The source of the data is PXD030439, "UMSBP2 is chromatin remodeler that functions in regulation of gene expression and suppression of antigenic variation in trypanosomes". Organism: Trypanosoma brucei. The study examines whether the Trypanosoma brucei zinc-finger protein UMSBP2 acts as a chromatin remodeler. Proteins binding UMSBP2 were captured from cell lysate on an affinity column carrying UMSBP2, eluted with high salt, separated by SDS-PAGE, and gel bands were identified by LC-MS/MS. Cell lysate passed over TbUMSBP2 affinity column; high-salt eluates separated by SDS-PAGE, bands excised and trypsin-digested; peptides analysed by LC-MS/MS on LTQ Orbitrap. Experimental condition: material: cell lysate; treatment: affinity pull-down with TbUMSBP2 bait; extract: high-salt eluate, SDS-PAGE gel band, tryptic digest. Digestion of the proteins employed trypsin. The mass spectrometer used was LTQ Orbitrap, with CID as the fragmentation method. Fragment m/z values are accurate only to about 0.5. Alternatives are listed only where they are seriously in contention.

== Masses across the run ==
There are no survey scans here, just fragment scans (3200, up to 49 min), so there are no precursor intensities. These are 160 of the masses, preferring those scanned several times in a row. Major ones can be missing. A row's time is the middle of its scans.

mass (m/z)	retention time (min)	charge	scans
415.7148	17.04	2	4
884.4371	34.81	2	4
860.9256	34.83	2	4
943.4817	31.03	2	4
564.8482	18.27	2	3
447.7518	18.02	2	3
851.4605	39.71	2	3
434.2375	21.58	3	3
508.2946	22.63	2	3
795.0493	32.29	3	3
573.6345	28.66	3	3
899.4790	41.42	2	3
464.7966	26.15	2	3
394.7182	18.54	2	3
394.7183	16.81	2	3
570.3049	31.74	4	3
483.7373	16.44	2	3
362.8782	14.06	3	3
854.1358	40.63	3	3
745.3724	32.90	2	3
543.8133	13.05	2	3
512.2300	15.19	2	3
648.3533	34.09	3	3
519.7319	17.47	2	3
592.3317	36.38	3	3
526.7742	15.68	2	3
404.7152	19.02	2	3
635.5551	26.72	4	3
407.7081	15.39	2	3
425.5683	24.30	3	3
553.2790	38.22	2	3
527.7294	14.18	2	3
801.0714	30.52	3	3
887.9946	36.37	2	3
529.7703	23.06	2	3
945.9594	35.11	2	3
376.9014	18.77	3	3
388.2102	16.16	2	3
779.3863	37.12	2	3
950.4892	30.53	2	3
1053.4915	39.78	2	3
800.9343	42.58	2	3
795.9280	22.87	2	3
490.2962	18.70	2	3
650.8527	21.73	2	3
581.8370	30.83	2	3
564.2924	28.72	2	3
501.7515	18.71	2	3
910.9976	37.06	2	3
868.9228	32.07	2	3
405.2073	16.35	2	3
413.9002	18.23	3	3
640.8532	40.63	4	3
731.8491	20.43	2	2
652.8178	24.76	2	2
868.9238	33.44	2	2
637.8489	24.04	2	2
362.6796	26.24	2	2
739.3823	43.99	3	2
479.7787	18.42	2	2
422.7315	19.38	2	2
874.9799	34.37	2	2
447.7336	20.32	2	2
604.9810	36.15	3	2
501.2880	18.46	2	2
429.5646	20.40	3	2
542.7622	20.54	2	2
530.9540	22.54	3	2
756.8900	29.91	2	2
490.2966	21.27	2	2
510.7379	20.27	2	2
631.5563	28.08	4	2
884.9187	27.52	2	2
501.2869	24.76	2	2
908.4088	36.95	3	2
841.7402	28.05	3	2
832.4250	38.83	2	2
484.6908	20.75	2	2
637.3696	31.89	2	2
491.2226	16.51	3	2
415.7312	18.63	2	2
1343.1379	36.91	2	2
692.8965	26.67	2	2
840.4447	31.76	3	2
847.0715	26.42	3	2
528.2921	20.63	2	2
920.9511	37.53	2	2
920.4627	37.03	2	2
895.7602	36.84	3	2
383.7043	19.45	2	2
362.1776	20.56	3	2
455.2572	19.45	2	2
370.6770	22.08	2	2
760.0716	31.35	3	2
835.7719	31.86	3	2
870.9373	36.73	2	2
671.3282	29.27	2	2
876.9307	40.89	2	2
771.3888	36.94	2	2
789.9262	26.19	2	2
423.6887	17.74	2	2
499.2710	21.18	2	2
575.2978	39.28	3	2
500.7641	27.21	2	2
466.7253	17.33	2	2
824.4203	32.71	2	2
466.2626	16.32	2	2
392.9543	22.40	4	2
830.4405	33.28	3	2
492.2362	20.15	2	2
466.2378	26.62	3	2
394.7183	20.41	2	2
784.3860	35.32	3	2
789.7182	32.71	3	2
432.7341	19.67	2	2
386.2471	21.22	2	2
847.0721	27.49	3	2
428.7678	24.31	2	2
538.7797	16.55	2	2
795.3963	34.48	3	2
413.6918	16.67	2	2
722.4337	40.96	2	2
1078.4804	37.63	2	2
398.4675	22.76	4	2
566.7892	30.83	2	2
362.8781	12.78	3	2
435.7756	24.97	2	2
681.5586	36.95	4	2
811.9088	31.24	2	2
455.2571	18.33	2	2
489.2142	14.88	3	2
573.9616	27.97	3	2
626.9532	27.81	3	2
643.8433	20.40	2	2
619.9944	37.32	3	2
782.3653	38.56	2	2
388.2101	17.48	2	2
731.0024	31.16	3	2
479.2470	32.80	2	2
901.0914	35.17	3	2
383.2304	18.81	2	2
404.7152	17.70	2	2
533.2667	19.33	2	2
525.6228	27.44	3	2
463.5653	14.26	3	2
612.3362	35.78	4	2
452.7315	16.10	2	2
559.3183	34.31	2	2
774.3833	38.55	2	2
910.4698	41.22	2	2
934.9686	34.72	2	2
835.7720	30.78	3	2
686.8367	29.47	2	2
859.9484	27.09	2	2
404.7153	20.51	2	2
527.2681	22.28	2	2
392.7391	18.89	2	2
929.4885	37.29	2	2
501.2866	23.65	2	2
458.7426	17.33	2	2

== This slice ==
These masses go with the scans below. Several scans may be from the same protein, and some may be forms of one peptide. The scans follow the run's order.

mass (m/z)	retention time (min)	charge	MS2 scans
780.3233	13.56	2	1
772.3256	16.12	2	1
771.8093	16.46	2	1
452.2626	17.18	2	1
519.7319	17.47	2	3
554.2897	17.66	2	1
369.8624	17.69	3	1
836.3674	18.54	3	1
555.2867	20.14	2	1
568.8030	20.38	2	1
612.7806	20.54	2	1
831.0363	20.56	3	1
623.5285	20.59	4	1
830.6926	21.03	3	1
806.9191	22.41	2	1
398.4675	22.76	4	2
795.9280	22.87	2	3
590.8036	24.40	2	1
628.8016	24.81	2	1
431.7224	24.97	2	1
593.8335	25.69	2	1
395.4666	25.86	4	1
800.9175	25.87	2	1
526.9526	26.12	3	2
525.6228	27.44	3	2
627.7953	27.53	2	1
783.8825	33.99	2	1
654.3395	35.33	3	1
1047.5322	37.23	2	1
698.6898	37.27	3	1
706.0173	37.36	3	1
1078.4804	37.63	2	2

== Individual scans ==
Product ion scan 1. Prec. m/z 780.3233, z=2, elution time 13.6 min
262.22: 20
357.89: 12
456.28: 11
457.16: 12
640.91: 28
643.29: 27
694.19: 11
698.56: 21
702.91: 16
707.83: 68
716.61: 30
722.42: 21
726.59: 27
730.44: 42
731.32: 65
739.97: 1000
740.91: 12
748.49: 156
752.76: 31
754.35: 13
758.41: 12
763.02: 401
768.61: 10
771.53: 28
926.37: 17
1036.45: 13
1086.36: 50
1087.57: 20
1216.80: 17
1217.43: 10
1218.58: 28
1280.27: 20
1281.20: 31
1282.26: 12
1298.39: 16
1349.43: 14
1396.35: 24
Fragment annotation: 262.22 y2 | 1086.36 y8 | 716.61 y11++ | 1036.45 b8 | 748.49 y6-H2O | 1396.35 b11-NH3 | 771.53 parent-H2O++
Best hit: QM[Oxidation]VVC[Carbamidomethyl]C[Carbamidomethyl]NKM[Oxidation]DDK
Match probability: 90%
From: Elongation factor 1-alpha 1 (TEF1, P86934)

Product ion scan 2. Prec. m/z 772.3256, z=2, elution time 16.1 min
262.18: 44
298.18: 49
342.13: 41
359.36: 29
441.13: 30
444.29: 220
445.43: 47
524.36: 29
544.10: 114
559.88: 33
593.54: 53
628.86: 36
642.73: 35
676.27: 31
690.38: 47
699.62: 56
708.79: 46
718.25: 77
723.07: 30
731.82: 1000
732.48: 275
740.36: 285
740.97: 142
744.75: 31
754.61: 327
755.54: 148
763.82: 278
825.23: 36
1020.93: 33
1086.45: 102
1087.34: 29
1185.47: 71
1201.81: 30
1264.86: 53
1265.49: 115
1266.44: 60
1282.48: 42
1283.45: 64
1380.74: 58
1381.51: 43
Fragment annotation: 262.18 y2 | 524.36 y4 | 1086.45 y8 | 544.10 y8++ | 1185.47 y9 | 593.54 y9++ | 642.73 y10++ | 1282.48 b10 | 342.13 b3-NH3 | 441.13 b4-NH3 | 1265.49 b10-NH3 | 1087.34 y8 iso1
Best hit: QMVVC[Carbamidomethyl]C[Carbamidomethyl]NKM[Oxidation]DDK
Match probability: 99%
From: Elongation factor 1-alpha 1 (TEF1, P86934)

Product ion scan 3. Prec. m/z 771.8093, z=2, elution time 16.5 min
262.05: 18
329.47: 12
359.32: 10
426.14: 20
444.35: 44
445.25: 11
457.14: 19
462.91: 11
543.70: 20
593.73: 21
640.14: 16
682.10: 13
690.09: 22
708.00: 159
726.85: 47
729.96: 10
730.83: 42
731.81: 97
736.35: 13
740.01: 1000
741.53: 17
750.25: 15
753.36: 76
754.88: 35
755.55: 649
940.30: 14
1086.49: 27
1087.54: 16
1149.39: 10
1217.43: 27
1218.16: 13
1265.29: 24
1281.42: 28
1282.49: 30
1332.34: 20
Compared with scan 2, this peptide measures about 1.03 Da lighter. Recurring here: scan 2's y2, y8, y8++ and y9++.
Fragment annotation: 262.05 y2 | 1086.49 y8 | 543.70 y8++ | 593.73 y9++ | 1281.42 b10 | 1087.54 y8 iso1
Best hit: [Gln->pyro-Glu]-QM[Oxidation]VVC[Carbamidomethyl]C[Carbamidomethyl]NKM[Oxidation]DDK
Match probability: 90%
From: Elongation factor 1-alpha 1 (TEF1, P86934)

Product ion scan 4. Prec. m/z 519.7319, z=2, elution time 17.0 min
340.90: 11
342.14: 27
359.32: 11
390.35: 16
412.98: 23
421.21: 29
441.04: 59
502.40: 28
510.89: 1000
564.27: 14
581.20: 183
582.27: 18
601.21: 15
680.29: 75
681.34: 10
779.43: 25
Fragment annotation: 421.21 y3 | 581.20 y4 | 680.29 y5 | 779.43 y6 | 342.14 b3-NH3 | 510.89 parent-H2O++ | 582.27 y4 iso1 | 681.34 y5 iso1
Best hit: QMVVC[Carbamidomethyl]C[Carbamidomethyl]NK
Match probability: 99%
From: Elongation factor 1-alpha 1 (TEF1, P86934)

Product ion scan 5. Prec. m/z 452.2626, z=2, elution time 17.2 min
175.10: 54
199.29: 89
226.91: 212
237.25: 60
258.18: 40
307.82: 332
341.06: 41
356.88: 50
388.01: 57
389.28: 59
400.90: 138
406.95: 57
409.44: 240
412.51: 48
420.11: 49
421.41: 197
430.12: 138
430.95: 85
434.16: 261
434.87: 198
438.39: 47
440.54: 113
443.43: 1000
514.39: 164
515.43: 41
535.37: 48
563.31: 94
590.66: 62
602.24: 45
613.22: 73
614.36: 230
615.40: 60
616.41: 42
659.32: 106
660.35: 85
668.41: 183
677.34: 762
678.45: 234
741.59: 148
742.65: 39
Fragment annotation: none made
Best hit: no reliable match

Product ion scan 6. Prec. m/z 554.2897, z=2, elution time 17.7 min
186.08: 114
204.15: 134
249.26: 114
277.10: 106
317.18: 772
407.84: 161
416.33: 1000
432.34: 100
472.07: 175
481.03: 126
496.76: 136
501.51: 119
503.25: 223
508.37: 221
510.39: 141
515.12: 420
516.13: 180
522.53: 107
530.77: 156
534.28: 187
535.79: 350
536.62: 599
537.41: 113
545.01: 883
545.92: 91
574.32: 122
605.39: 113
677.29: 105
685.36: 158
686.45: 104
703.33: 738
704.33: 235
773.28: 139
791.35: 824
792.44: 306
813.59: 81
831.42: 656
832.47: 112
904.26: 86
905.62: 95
Fragment annotation: 204.15 y2 | 317.18 y3 | 432.34 y4 | 503.25 y5 | 574.32 y6 | 703.33 y7 | 831.42 y8 | 416.33 y8++ | 277.10 b2 | 534.28 b4 | 605.39 b5 | 791.35 b7 | 186.08 y2-H2O | 685.36 y7-H2O | 773.28 b7-H2O | 545.01 parent-H2O++ | 704.33 y7 iso1 | 792.44 b7 iso1 | 832.47 y8 iso1
Best hit: FEKEAADIGK
Match probability: 99%
From: Elongation factor 1-alpha 1 (TEF1, P86934)

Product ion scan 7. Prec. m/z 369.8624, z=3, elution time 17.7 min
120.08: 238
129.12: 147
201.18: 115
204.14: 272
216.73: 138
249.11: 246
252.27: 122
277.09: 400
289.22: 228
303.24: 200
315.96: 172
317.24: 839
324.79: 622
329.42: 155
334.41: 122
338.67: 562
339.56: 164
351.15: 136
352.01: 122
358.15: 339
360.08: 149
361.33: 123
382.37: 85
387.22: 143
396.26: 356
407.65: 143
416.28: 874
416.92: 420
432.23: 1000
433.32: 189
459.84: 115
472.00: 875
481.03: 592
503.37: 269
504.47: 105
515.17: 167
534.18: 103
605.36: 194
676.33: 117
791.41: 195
Same neutral mass as scan 6, at another charge and at about the same time. Shared peaks include that scan's b4, b5, b7, y2, y3, y4, y5 and y8++.
Fragment annotation: 204.14 y2 | 317.24 y3 | 432.23 y4 | 216.73 y4++ | 503.37 y5 | 252.27 y5++ | 416.28 y8++ | 481.03 y9++ | 277.09 b2 | 534.18 b4 | 605.36 b5 | 303.24 b5++ | 676.33 b6 | 338.67 b6++ | 791.41 b7 | 396.26 b7++ | 129.12 y1-H2O | 249.11 a2 | 387.22 b3-H2O or b7-H2O++ | 120.08 F immonium | 433.32 y4 iso1 | 504.47 y5 iso1
Best hit: FEKEAADIGK
Match probability: 99%
From: Elongation factor 1-alpha 1 (TEF1, P86934)

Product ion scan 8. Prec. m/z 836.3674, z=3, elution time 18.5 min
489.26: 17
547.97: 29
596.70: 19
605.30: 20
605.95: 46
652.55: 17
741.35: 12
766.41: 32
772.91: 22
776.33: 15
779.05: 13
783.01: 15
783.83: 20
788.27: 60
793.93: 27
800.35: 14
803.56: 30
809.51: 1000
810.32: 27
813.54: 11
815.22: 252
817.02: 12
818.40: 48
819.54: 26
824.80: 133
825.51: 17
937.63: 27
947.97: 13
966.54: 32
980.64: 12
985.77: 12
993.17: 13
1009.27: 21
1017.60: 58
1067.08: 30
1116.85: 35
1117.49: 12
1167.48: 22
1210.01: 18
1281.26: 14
Fragment annotation: 766.41 y6 | 966.54 y8 | 547.97 y9++ | 937.63 y15++ | 1017.60 y16++ | 1067.08 y17++ | 1116.85 y18++ | 793.93 y19+++
Best hit: QM[Oxidation]VVC[Carbamidomethyl]C[Carbamidomethyl]NKM[Oxidation]DDKTVNYGQER
Match probability: 99%
From: Elongation factor 1-alpha 1 (TEF1, P86934)

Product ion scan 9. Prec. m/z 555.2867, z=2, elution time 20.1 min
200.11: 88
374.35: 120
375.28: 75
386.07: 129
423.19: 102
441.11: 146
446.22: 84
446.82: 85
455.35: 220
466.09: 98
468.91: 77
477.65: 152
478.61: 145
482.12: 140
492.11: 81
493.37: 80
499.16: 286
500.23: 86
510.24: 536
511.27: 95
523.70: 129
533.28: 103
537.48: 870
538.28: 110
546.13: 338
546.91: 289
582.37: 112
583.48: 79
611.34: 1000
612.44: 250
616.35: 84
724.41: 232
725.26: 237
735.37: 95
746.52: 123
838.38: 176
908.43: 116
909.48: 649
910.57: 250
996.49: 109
Fragment annotation: 423.19 y3 | 510.24 y4 | 611.34 y5 | 724.41 y6 | 838.38 y7 | 909.48 y8 | 455.35 y8++ | 996.49 y9 | 386.07 b4 | 582.37 b6-H2O | 499.16 b5 or y9++ | 546.13 parent-H2O++ | 511.27 y4 iso1 | 612.44 y5 iso1 | 910.57 y8 iso1
Best hit: ISANLTSTM[Oxidation]R
Match probability: 99%
From: META domain containing protein (Tb05.3C6.230, Q582E3)

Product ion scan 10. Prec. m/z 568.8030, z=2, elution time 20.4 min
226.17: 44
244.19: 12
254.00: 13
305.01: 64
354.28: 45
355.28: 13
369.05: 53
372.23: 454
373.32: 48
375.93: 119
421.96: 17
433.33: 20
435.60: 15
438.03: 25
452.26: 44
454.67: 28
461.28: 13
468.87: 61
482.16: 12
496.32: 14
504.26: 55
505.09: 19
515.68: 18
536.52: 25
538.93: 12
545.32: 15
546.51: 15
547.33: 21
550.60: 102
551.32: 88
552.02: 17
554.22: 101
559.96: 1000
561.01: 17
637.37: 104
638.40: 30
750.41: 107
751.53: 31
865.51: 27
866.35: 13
Fragment annotation: 452.26 y4 | 637.37 y6 | 750.41 y7 | 375.93 y7++ | 865.51 y8 | 468.87 y9++ | 504.26 y10++ | 369.05 b4-H2O | 559.96 parent-H2O++ | 638.40 y6 iso1 | 751.53 y7 iso1 | 866.35 y8 iso1
Best hit: EAADIGKASFK
Match probability: 99%
From: Elongation factor 1-alpha 1 (TEF1, P86934)

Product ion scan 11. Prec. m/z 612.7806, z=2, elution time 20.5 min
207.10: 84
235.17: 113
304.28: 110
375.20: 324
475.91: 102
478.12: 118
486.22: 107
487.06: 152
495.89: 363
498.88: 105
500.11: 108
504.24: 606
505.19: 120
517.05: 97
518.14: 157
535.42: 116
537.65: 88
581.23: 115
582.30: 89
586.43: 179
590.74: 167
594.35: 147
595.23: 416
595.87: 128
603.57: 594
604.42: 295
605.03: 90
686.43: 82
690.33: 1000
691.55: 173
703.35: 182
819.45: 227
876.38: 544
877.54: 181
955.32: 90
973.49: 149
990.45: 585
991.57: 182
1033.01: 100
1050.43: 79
Fragment annotation: 304.28 y2 | 375.20 y3 | 504.24 y4 | 690.33 y6 | 819.45 y7 | 876.38 y8 | 990.45 y9 | 495.89 y9++ | 235.17 b2 | 1050.43 b10 | 486.22 y4-H2O | 518.14 b5-NH3 | 703.35 b7-H2O | 207.10 a2 | 603.57 parent-H2O++ | 505.19 y4 iso1 | 877.54 y8 iso1 | 991.57 y9 iso1
Best hit: SFNGESVEAER
Match probability: 99%
From: META domain containing protein (Tb05.3C6.230, Q582E3)

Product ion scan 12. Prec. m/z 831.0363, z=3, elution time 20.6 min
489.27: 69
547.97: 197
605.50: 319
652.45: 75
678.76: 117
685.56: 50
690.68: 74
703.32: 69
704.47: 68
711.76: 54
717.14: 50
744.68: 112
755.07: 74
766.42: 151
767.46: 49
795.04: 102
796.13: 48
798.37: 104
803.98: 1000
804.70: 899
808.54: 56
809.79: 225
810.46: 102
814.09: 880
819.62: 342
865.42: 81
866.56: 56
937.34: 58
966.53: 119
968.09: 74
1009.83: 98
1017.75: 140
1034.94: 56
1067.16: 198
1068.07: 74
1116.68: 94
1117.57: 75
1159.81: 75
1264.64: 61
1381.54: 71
Relative to scan 8, the neutral mass is about 15.99 Da lighter. The peaks in common include that scan's y6, y8, y9++, y15++, y16++, y17++ and y18++.
Fragment annotation: 489.27 y4 | 652.45 y5 | 766.42 y6 | 865.42 y7 | 966.53 y8 | 547.97 y9++ | 605.50 y10++ | 937.34 y15++ | 1017.75 y16++ | 678.76 y16+++ | 1067.16 y17++ | 711.76 y17+++ | 1116.68 y18++ | 744.68 y18+++ | 814.09 b13++ | 1264.64 b10-H2O | 767.46 y6 iso1 | 866.56 y7 iso1
Best hit: QMVVC[Carbamidomethyl]C[Carbamidomethyl]NKM[Oxidation]DDKTVNYGQER
Match probability: 98%
From: Elongation factor 1-alpha 1 (TEF1, P86934)

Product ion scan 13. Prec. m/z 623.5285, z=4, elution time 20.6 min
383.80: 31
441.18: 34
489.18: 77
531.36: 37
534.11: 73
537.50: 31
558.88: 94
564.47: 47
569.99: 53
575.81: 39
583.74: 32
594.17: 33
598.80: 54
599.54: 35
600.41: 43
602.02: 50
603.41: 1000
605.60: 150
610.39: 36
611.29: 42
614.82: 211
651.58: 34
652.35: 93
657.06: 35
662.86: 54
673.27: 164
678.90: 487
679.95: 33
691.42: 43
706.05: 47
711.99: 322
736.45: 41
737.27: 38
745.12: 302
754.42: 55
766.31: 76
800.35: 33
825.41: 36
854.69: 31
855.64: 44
Same neutral mass as scan 12, in a different charge state and at about the same time. The peaks in common include that scan's y4, y5, y6, y10++, y16+++, y17+++ and y18+++.
Fragment annotation: 489.18 y4 | 652.35 y5 | 766.31 y6 | 605.60 y10++ | 736.45 y12++ | 800.35 y13++ | 678.90 y16+++ | 711.99 y17+++ | 745.12 y18+++
Best hit: QMVVC[Carbamidomethyl]C[Carbamidomethyl]NKM[Oxidation]DDKTVNYGQER
Match probability: 95%
From: Elongation factor 1-alpha 1 (TEF1, P86934)

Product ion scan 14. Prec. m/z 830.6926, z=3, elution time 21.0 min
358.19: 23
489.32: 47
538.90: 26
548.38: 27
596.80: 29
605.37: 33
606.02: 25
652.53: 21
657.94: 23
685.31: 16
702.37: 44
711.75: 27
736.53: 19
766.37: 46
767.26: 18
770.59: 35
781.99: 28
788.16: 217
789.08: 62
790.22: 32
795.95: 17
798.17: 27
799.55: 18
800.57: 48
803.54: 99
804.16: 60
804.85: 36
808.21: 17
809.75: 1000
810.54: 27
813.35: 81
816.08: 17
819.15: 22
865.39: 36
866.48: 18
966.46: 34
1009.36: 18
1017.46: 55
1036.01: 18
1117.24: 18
Against scan 13, this peptide measures about 1.03 Da lighter. Shared peaks include scan 13's y4, y6, y10++ and y13++.
Fragment annotation: 489.32 y4 | 766.37 y6 | 865.39 y7 | 966.46 y8 | 605.37 y10++ | 800.57 y13++ | 1017.46 y16++ | 358.19 b3 | 813.35 b13++ | 788.16 y19-NH3+++ or y19-H2O+++ | 767.26 y6 iso1 | 866.48 y7 iso1
Best hit: [Gln->pyro-Glu]-QM[Oxidation]VVC[Carbamidomethyl]C[Carbamidomethyl]NKM[Oxidation]DDKTVNYGQER
Match probability: 99%
From: Elongation factor 1-alpha 1 (TEF1, P86934)

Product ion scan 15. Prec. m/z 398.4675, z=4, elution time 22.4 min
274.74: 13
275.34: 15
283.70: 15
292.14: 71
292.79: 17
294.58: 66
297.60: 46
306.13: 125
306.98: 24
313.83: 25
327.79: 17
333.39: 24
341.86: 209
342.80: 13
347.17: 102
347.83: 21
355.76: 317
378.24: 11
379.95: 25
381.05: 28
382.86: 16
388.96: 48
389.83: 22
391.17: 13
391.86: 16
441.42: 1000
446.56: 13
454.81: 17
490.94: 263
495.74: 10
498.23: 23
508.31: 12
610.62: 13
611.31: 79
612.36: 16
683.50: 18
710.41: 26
Fragment annotation: 313.83 y6++ | 441.42 y9++ | 490.94 y10++ | 498.23 b4 | 611.31 b5 | 306.13 b5++ | 710.41 b6 | 355.76 b6++ | 612.36 b5 iso1
Best hit: VHM[Oxidation]NLVVVGHVDAGK
Match probability: 99%
From: Elongation factor 1-alpha 1 (TEF1, P86934)

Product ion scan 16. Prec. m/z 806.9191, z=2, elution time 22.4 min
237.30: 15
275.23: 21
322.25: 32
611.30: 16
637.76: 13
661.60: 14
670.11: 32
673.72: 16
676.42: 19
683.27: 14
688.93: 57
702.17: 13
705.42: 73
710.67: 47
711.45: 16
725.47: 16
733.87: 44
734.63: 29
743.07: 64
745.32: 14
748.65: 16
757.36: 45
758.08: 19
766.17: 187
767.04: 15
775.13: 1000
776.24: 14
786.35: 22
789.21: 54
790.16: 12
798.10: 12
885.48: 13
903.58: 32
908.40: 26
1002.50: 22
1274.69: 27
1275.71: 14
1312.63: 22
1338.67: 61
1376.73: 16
Fragment annotation: 275.23 y3 | 705.42 y7 | 903.58 y9 | 1002.50 y10 | 688.93 y13++ | 757.36 y14++ | 908.40 b8 | 1338.67 b12 | 670.11 b12++ | 733.87 b14++ | 786.35 y8-H2O
Best hit: VHM[Oxidation]NLVVVGHVDAGK and a sodium ion in place of a proton (+21.982 Da), position not fixed by the fragments
Match probability: 90%
From: Elongation factor 1-alpha 1 (TEF1, P86934)

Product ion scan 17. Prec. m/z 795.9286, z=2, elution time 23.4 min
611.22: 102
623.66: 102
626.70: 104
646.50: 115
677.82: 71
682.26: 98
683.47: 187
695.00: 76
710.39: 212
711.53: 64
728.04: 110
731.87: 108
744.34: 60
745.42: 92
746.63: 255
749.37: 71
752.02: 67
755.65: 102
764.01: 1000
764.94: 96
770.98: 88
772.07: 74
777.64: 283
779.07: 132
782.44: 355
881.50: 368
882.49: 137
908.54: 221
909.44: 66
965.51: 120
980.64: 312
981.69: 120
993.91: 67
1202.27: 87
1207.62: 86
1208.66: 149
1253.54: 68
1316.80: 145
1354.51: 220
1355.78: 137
Against scan 16, the neutral mass is about 21.98 Da lighter. Shared peaks include that scan's b8. Moved by the same mass, divided by the ion's charge: scan 16's b12 to 1316.80, y7 to 683.47, y9 to 881.50, y10 to 980.64, y13++ to 677.82.
Fragment annotation: 683.47 y7 | 782.44 y8 | 881.50 y9 | 980.64 y10 | 1207.62 y12 | 1354.51 y13 | 677.82 y13++ | 746.63 y14++ | 611.22 b5 | 710.39 b6 | 908.54 b8 | 965.51 b9 | 1316.80 b12 | 682.26 a6 | 711.53 b6 iso1 | 882.49 y9 iso1 | 909.44 b8 iso1 | 981.69 y10 iso1
Best hit: VHM[Oxidation]NLVVVGHVDAGK
Match probability: 99%
From: Elongation factor 1-alpha 1 (TEF1, P86934)

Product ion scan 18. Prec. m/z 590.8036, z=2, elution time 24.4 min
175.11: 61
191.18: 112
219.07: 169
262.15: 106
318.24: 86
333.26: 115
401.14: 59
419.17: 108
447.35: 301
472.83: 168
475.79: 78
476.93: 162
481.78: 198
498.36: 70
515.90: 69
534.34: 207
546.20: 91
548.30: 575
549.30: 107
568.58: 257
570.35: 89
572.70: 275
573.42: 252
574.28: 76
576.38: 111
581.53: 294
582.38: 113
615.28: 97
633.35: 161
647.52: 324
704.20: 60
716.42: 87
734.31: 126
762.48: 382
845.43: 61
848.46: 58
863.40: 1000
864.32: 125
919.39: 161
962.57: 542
Fragment annotation: 175.11 y1 | 262.15 y2 | 333.26 y3 | 447.35 y4 | 548.30 y5 | 647.52 y6 | 762.48 y7 | 863.40 y8 | 962.57 y9 | 481.78 y9++ | 219.07 b2 | 318.24 b3 | 419.17 b4 | 534.34 b5 | 633.35 b6 | 734.31 b7 | 848.46 b8 | 919.39 b9 | 845.43 y8-H2O | 401.14 b4-H2O | 615.28 b6-H2O | 716.42 b7-H2O | 191.18 a2 | 549.30 y5 iso1 | 864.32 y8 iso1
Best hit: AFVTDVTNASR
Match probability: 99%
From: Glycerol kinase, glycosomal (GK, Q9NJP9)

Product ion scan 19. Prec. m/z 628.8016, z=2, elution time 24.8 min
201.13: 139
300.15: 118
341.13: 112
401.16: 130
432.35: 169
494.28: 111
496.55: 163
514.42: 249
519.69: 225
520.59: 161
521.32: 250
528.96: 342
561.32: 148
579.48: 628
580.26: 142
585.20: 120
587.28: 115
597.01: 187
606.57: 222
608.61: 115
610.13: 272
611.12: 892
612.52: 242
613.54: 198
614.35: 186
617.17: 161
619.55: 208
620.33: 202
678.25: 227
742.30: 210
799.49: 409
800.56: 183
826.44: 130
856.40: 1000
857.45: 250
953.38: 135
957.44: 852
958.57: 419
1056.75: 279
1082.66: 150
Fragment annotation: 432.35 y3 | 579.48 y4 | 742.30 y5 | 799.49 y6 | 856.40 y7 | 957.44 y8 | 1056.75 y9 | 528.96 y9++ | 201.13 b2 | 300.15 b3 | 401.16 b4 | 678.25 b7 | 953.38 b9 | 1082.66 b10 | 561.32 y4-H2O | 800.56 y6 iso1 | 857.45 y7 iso1 | 958.57 y8 iso1
Best hit: AEVTGGYFQER
Match probability: 99%
From: Kinesin-like protein (Tb08.26A17.630, Q57XC6)

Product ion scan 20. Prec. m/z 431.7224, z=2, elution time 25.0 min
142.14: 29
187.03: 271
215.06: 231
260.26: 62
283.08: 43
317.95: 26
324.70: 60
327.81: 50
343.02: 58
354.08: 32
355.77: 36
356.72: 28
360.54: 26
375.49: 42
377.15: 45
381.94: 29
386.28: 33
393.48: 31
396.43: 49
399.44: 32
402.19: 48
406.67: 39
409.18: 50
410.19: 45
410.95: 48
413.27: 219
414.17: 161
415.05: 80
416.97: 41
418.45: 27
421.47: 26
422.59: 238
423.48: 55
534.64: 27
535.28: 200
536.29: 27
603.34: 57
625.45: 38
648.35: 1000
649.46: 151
Fragment annotation: 260.26 y2 | 535.28 y4 | 648.35 y5 | 215.06 b2 | 603.34 b5 | 187.03 a2 | 422.59 parent-H2O++ | 536.29 y4 iso1 | 649.46 y5 iso1
Best hit: DVLC[Carbamidomethyl]DIK
Match probability: 95%
From: META domain containing protein (Tb05.3C6.230, Q582E3)

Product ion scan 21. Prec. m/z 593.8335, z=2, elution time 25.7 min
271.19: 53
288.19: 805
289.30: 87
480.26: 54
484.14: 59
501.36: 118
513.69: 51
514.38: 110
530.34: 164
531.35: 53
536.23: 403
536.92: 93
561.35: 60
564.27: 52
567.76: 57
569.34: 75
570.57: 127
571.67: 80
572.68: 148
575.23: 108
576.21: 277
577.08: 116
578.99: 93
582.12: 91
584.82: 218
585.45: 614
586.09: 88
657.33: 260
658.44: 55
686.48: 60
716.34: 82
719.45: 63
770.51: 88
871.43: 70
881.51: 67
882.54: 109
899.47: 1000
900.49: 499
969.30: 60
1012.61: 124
Fragment annotation: 288.19 y2 | 530.34 y4 | 716.34 y6 | 536.92 y9++ | 657.33 b6 | 770.51 b7 | 899.47 b8 | 1012.61 b9 | 271.19 y2-NH3 | 881.51 b8-H2O | 882.54 b8-NH3 | 871.43 a8 | 584.82 parent-H2O++ | 531.35 y4 iso1 | 658.44 b6 iso1 | 900.49 b8 iso1
Best hit: NSLRGELELR
Match probability: 99%
From: META domain containing protein (Tb05.3C6.230, Q582E3)

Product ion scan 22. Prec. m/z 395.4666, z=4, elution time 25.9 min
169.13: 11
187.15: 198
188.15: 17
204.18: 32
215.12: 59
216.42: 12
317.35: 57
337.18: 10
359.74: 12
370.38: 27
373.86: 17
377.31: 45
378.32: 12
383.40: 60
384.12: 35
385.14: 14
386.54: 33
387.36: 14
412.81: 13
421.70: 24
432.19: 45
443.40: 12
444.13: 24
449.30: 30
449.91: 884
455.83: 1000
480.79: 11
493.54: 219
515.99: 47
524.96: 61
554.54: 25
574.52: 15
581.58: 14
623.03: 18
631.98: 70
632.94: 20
Relative to scan 7, this peptide measures about 471.27 Da heavier. Recurring here: scan 7's y2, y3 and y4. Moved by the same mass, divided by the ion's charge: that scan's b7++ to 631.98 (b11++ here).
Fragment annotation: 204.18 y2 | 317.35 y3 | 432.19 y4 | 554.54 y10++ | 455.83 y12+++ | 493.54 y13+++ | 215.12 b2 | 631.98 b11++ | 449.91 y12-H2O+++ | 187.15 a2 or y2-NH3
Best hit: TIEKFEKEAADIGK
Match probability: 99%
From: Elongation factor 1-alpha 1 (TEF1, P86934)

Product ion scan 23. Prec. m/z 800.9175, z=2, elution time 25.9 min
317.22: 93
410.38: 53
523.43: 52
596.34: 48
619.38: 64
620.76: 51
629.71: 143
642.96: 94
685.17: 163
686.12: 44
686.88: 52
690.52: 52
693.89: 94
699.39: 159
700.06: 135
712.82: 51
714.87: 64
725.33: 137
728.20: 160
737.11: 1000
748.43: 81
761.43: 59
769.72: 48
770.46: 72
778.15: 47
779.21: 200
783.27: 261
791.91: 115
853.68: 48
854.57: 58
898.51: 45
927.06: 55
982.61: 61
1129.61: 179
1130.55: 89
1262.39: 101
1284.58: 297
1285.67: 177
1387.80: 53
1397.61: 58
Compared with scan 7, the neutral mass is about 493.26 Da heavier. The peaks in common include that scan's y3. Moved by the same mass, divided by the ion's charge: that scan's b7 to 1284.58 (b11 here), b7++ to 642.96 (b11++ here).
Fragment annotation: 317.22 y3 | 725.33 y7 | 982.61 y9 | 1129.61 y10 | 629.71 y11++ | 693.89 y12++ | 619.38 b5 | 748.43 b6 | 1284.58 b11 | 642.96 b11++ | 1397.61 b12 | 699.39 b12++ | 685.17 y12-H2O++ | 791.91 parent-H2O++ | 1130.55 y10 iso1 | 1285.67 b11 iso1
Best hit: TIEKFEKEAADIGK plus a sodium ion in place of a proton (+21.982 Da), site not determined
Match probability: 90%
From: Elongation factor 1-alpha 1 (TEF1, P86934)

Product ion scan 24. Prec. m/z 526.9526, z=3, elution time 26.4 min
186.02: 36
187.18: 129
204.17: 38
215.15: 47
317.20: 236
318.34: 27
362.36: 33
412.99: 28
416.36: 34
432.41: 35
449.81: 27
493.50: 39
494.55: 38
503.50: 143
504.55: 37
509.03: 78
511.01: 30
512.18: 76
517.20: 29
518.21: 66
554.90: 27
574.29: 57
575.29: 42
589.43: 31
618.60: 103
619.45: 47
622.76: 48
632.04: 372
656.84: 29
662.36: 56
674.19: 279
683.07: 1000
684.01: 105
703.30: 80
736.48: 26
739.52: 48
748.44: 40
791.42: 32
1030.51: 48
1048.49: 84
Same neutral mass as scan 22, in a different charge state. Recurring here: scan 22's b2, b11++, y2, y3 and y4.
Fragment annotation: 204.17 y2 | 317.20 y3 | 432.41 y4 | 703.30 y7 | 416.36 y8++ | 618.60 y11++ | 683.07 y12++ | 739.52 y13++ | 215.15 b2 | 748.44 b6 | 503.50 b8++ | 632.04 b11++ | 187.18 a2 | 674.19 y12-H2O++ or y12-NH3++
Best hit: TIEKFEKEAADIGK
Match probability: 99%
From: Elongation factor 1-alpha 1 (TEF1, P86934)

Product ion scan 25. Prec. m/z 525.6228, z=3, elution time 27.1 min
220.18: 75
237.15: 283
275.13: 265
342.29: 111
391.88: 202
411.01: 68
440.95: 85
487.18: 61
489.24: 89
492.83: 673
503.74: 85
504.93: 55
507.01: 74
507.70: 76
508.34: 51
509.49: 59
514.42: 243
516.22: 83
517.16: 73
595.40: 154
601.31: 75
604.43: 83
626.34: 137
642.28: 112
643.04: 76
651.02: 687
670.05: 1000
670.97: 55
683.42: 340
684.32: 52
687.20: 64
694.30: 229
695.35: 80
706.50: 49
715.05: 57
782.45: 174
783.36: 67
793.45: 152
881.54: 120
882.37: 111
Compared with scan 17, this peptide measures about 16.00 Da lighter. The peaks in common include that scan's y7, y8 and y9. Moved by the same mass, divided by the ion's charge: that scan's b6 to 694.30, y13++ to 670.05.
Fragment annotation: 275.13 y3 | 489.24 y5 | 626.34 y6 | 683.42 y7 | 342.29 y7++ | 782.45 y8 | 391.88 y8++ | 881.54 y9 | 604.43 y12++ | 670.05 y13++ | 492.83 y14+++ | 237.15 b2 | 694.30 b6 | 793.45 b7 | 651.02 b12++ | 715.05 b14++ | 595.40 b5 or y12-H2O++ | 684.32 y7 iso1 | 695.35 b6 iso1 | 783.36 y8 iso1
Best hit: VHMNLVVVGHVDAGK
Match probability: 99%
From: Elongation factor 1-alpha 1 (TEF1, P86934)

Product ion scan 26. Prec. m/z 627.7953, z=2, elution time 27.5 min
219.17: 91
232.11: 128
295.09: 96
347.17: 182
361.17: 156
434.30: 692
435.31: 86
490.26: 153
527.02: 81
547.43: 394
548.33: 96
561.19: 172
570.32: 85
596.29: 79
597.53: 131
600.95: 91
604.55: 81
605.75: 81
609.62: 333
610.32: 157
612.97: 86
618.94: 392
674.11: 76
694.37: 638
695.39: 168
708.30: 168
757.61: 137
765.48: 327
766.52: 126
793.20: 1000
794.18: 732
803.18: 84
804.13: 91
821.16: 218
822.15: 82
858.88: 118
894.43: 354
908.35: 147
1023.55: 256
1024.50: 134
Fragment annotation: 347.17 y3 | 434.30 y4 | 547.43 y5 | 694.37 y6 | 765.48 y7 | 894.43 y8 | 1023.55 y9 | 232.11 b2 | 361.17 b3 | 490.26 b4 | 561.19 b5 | 708.30 b6 | 908.35 b8 | 618.94 parent-H2O++ | 435.31 y4 iso1 | 548.33 y5 iso1 | 695.39 y6 iso1 | 766.52 y7 iso1 | 1024.50 y9 iso1
Best hit: C[Carbamidomethyl]AEEAFLSATR
Match probability: 99%
From: META domain containing protein (Tb05.3C6.230, Q582E3)

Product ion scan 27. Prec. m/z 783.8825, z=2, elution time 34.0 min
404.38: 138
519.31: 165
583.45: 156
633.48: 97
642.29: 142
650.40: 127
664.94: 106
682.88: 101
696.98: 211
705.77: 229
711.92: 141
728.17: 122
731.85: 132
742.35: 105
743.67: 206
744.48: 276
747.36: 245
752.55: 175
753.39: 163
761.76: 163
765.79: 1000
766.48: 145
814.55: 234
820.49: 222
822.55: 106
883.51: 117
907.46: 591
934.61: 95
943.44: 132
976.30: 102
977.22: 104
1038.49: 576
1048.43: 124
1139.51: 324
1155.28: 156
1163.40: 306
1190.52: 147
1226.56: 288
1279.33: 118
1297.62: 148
Fragment annotation: 404.38 y4 | 519.31 y5 | 747.36 y7 | 907.46 y8 | 1038.49 y9 | 1139.51 y10 | 1226.56 y11 | 1297.62 y12 | 705.77 y13++ | 820.49 b8 | 1048.43 b10 | 1163.40 b11 | 642.29 b7-H2O
Best hit: GVIASTMC[Carbamidomethyl]EVDGSLK
Match probability: 99%
From: META domain containing protein (Tb05.3C6.230, Q582E3)

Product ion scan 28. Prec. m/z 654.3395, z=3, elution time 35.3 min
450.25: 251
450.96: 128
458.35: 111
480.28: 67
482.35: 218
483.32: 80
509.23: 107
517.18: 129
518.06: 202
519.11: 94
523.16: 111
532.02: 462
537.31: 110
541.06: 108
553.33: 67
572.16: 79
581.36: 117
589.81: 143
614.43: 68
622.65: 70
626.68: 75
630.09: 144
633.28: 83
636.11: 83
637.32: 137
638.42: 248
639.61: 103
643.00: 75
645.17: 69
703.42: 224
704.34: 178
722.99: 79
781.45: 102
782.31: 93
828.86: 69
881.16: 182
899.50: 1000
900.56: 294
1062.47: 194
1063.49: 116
Fragment annotation: 517.18 y4 | 703.42 y5 | 899.50 y7 | 450.25 y7++ | 881.16 y14++ | 458.35 b4 | 1062.47 b9 | 532.02 b9++ | 630.09 b11++ | 722.99 b12++ | 537.31 b5-H2O | 900.56 y7 iso1 | 1063.49 b9 iso1
Best hit: VTKEPLC[Carbamidomethyl]YAPVWNDLR
Match probability: 90%
From: Glycerol kinase, glycosomal (GK, Q9NJP9)

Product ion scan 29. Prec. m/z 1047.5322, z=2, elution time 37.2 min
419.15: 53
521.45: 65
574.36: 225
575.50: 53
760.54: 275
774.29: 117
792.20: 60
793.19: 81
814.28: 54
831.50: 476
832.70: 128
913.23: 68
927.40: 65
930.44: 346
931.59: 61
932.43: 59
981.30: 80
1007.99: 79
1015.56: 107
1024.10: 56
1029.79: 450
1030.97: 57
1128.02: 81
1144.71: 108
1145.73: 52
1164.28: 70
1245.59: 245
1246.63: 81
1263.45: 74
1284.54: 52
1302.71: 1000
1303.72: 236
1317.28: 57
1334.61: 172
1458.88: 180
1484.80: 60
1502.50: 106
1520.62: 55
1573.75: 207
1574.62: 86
Fragment annotation: 574.36 y5 | 760.54 y7 | 831.50 y8 | 1029.79 y10 | 1144.71 y11 | 1302.71 y13 | 1458.88 y15 | 521.45 b5 | 792.20 b8 | 1164.28 b12 | 1263.45 b13 | 1334.61 b14 | 1520.62 b16 | 1284.54 y13-H2O | 774.29 b8-H2O | 930.44 y9 or y19++ | 1245.59 y12 or b13-H2O | 1573.75 y16 or b17-H2O | 575.50 y5 iso1 | 832.70 y8 iso1 | 1030.97 y10 iso1 | 1145.73 y11 iso1 | 1303.72 y13 iso1
Best hit: FSQSADGVGTDVVASVANTIR
Match probability: 99%
From: META domain containing protein (Tb05.3C6.230, Q582E3)

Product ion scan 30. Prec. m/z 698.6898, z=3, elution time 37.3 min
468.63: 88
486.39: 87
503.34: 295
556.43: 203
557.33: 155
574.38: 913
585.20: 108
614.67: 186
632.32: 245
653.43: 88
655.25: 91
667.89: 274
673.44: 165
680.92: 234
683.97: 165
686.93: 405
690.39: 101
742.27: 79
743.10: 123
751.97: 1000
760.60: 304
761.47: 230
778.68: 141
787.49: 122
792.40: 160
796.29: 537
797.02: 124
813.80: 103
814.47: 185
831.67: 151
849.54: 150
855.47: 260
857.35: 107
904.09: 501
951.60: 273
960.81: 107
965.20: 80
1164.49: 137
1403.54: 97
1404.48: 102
The same neutral mass as scan 29, in a different charge state and at about the same time. Recurring here: scan 29's b8, b12, y5 and y7.
Fragment annotation: 503.34 y4 | 574.38 y5 | 673.44 y6 | 760.60 y7 | 792.40 b8 | 849.54 b9 | 1164.49 b12 | 632.32 b13++ | 667.89 b14++ | 796.29 b17++ | 904.09 b19++ | 960.81 b20++ | 486.39 y4-NH3 | 556.43 y5-H2O | 742.27 y7-H2O | 778.68 y16-H2O++ | 965.20 y20-H2O++ | 751.97 b16-H2O++ | 951.60 b20-H2O++ | 787.49 y16++ or b17-H2O++
Best hit: FSQSADGVGTDVVASVANTIR
Match probability: 90%
From: META domain containing protein (Tb05.3C6.230, Q582E3)

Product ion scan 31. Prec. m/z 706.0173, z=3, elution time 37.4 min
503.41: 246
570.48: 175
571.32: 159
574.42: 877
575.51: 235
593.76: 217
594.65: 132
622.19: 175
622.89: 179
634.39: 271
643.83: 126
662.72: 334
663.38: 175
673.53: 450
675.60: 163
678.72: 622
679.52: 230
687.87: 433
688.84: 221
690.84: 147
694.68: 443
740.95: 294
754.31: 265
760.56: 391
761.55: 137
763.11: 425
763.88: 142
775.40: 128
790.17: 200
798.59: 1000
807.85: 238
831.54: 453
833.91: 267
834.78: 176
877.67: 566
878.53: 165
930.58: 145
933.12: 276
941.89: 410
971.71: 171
Against scan 29, this peptide measures about 21.98 Da heavier. The peaks in common include scan 29's y5, y7 and y8.
Fragment annotation: 503.41 y4 | 574.42 y5 | 673.53 y6 | 760.56 y7 | 831.54 y8 | 930.58 y9 | 662.72 y13++ | 740.95 y15++ | 798.59 y16++ | 877.67 y18++ | 941.89 y19++ | 593.76 b12++ | 678.72 b14++ | 971.71 b20++ | 775.40 b8-NH3 | 763.11 b16-H2O++ | 634.39 y12++ or b13-H2O++ | 575.51 y5 iso1 | 761.55 y7 iso1
Best hit: FSQSADGVGTDVVASVANTIR + a sodium ion in place of a proton (+21.982 Da) (site open)
Match probability: 90%
From: META domain containing protein (Tb05.3C6.230, Q582E3)

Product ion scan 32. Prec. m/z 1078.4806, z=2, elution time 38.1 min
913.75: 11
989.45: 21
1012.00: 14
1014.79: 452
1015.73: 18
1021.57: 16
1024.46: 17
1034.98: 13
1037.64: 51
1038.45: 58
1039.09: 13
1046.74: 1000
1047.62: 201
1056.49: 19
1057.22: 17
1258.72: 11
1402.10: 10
Fragment annotation: none made
Best hit: no reliable match

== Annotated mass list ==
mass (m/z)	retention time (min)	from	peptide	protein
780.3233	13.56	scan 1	QM[Oxidation]VVC[Carbamidomethyl]C[Carbamidomethyl]NKM[Oxidation]DDK	TEF1
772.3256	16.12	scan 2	QMVVC[Carbamidomethyl]C[Carbamidomethyl]NKM[Oxidation]DDK	TEF1
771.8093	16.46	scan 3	[Gln->pyro-Glu]-QM[Oxidation]VVC[Carbamidomethyl]C[Carbamidomethyl]NKM[Oxidation]DDK	TEF1
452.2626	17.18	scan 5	unknown	-
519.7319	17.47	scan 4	QMVVC[Carbamidomethyl]C[Carbamidomethyl]NK	TEF1
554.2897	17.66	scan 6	FEKEAADIGK	TEF1
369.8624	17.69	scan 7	FEKEAADIGK	TEF1
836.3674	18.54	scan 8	QM[Oxidation]VVC[Carbamidomethyl]C[Carbamidomethyl]NKM[Oxidation]DDKTVNYGQER	TEF1
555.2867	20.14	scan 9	ISANLTSTM[Oxidation]R	Tb05.3C6.230
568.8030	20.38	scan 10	EAADIGKASFK	TEF1
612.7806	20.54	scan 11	SFNGESVEAER	Tb05.3C6.230
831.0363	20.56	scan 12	QMVVC[Carbamidomethyl]C[Carbamidomethyl]NKM[Oxidation]DDKTVNYGQER	TEF1
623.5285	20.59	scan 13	QMVVC[Carbamidomethyl]C[Carbamidomethyl]NKM[Oxidation]DDKTVNYGQER	TEF1
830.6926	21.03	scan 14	[Gln->pyro-Glu]-QM[Oxidation]VVC[Carbamidomethyl]C[Carbamidomethyl]NKM[Oxidation]DDKTVNYGQER	TEF1
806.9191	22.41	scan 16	VHM[Oxidation]NLVVVGHVDAGK, carrying a sodium ion in place of a proton (+21.982 Da) at an undetermined site	TEF1
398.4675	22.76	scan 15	VHM[Oxidation]NLVVVGHVDAGK	TEF1
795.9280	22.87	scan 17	VHM[Oxidation]NLVVVGHVDAGK	TEF1
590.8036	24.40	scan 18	AFVTDVTNASR	GK
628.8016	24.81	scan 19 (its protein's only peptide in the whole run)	AEVTGGYFQER	Tb08.26A17.630 (rests on one peptide)
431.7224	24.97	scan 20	DVLC[Carbamidomethyl]DIK	Tb05.3C6.230
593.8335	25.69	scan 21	NSLRGELELR	Tb05.3C6.230
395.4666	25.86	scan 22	TIEKFEKEAADIGK	TEF1
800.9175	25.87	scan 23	TIEKFEKEAADIGK with a sodium ion in place of a proton (+21.982 Da) (unlocalised)	TEF1
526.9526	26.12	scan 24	TIEKFEKEAADIGK	TEF1
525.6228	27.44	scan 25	VHMNLVVVGHVDAGK	TEF1
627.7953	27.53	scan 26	C[Carbamidomethyl]AEEAFLSATR	Tb05.3C6.230
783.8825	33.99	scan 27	GVIASTMC[Carbamidomethyl]EVDGSLK	Tb05.3C6.230
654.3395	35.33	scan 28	VTKEPLC[Carbamidomethyl]YAPVWNDLR	GK
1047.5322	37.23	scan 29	FSQSADGVGTDVVASVANTIR	Tb05.3C6.230
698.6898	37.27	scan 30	FSQSADGVGTDVVASVANTIR	Tb05.3C6.230
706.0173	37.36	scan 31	FSQSADGVGTDVVASVANTIR with a sodium ion in place of a proton (+21.982 Da) (unlocalised)	Tb05.3C6.230
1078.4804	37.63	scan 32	unknown	-

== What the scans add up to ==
- Scans 1, 2, 3, 4, 6, 7, 8, 10, 12, 13, 14, 15, 16, 17, 22, 23, 24 and 25: 7 peptides of Elongation factor 1-alpha 1 (TEF1, P86934). These scans cover residues 6-20, 38-55 and 147-166 of its 449 residues.
- Scans 9, 11, 20, 21, 26, 27, 29, 30 and 31: 7 peptides of META domain containing protein (Tb05.3C6.230, Q582E3). These scans cover residues 57-66, 110-116, 155-164, 170-195, 237-247 and 253-273 of its 446 residues.
- Scans 18 and 28: 2 peptides of Glycerol kinase, glycosomal (GK, Q9NJP9). These scans cover residues 93-108 and 182-192 of its 512 residues.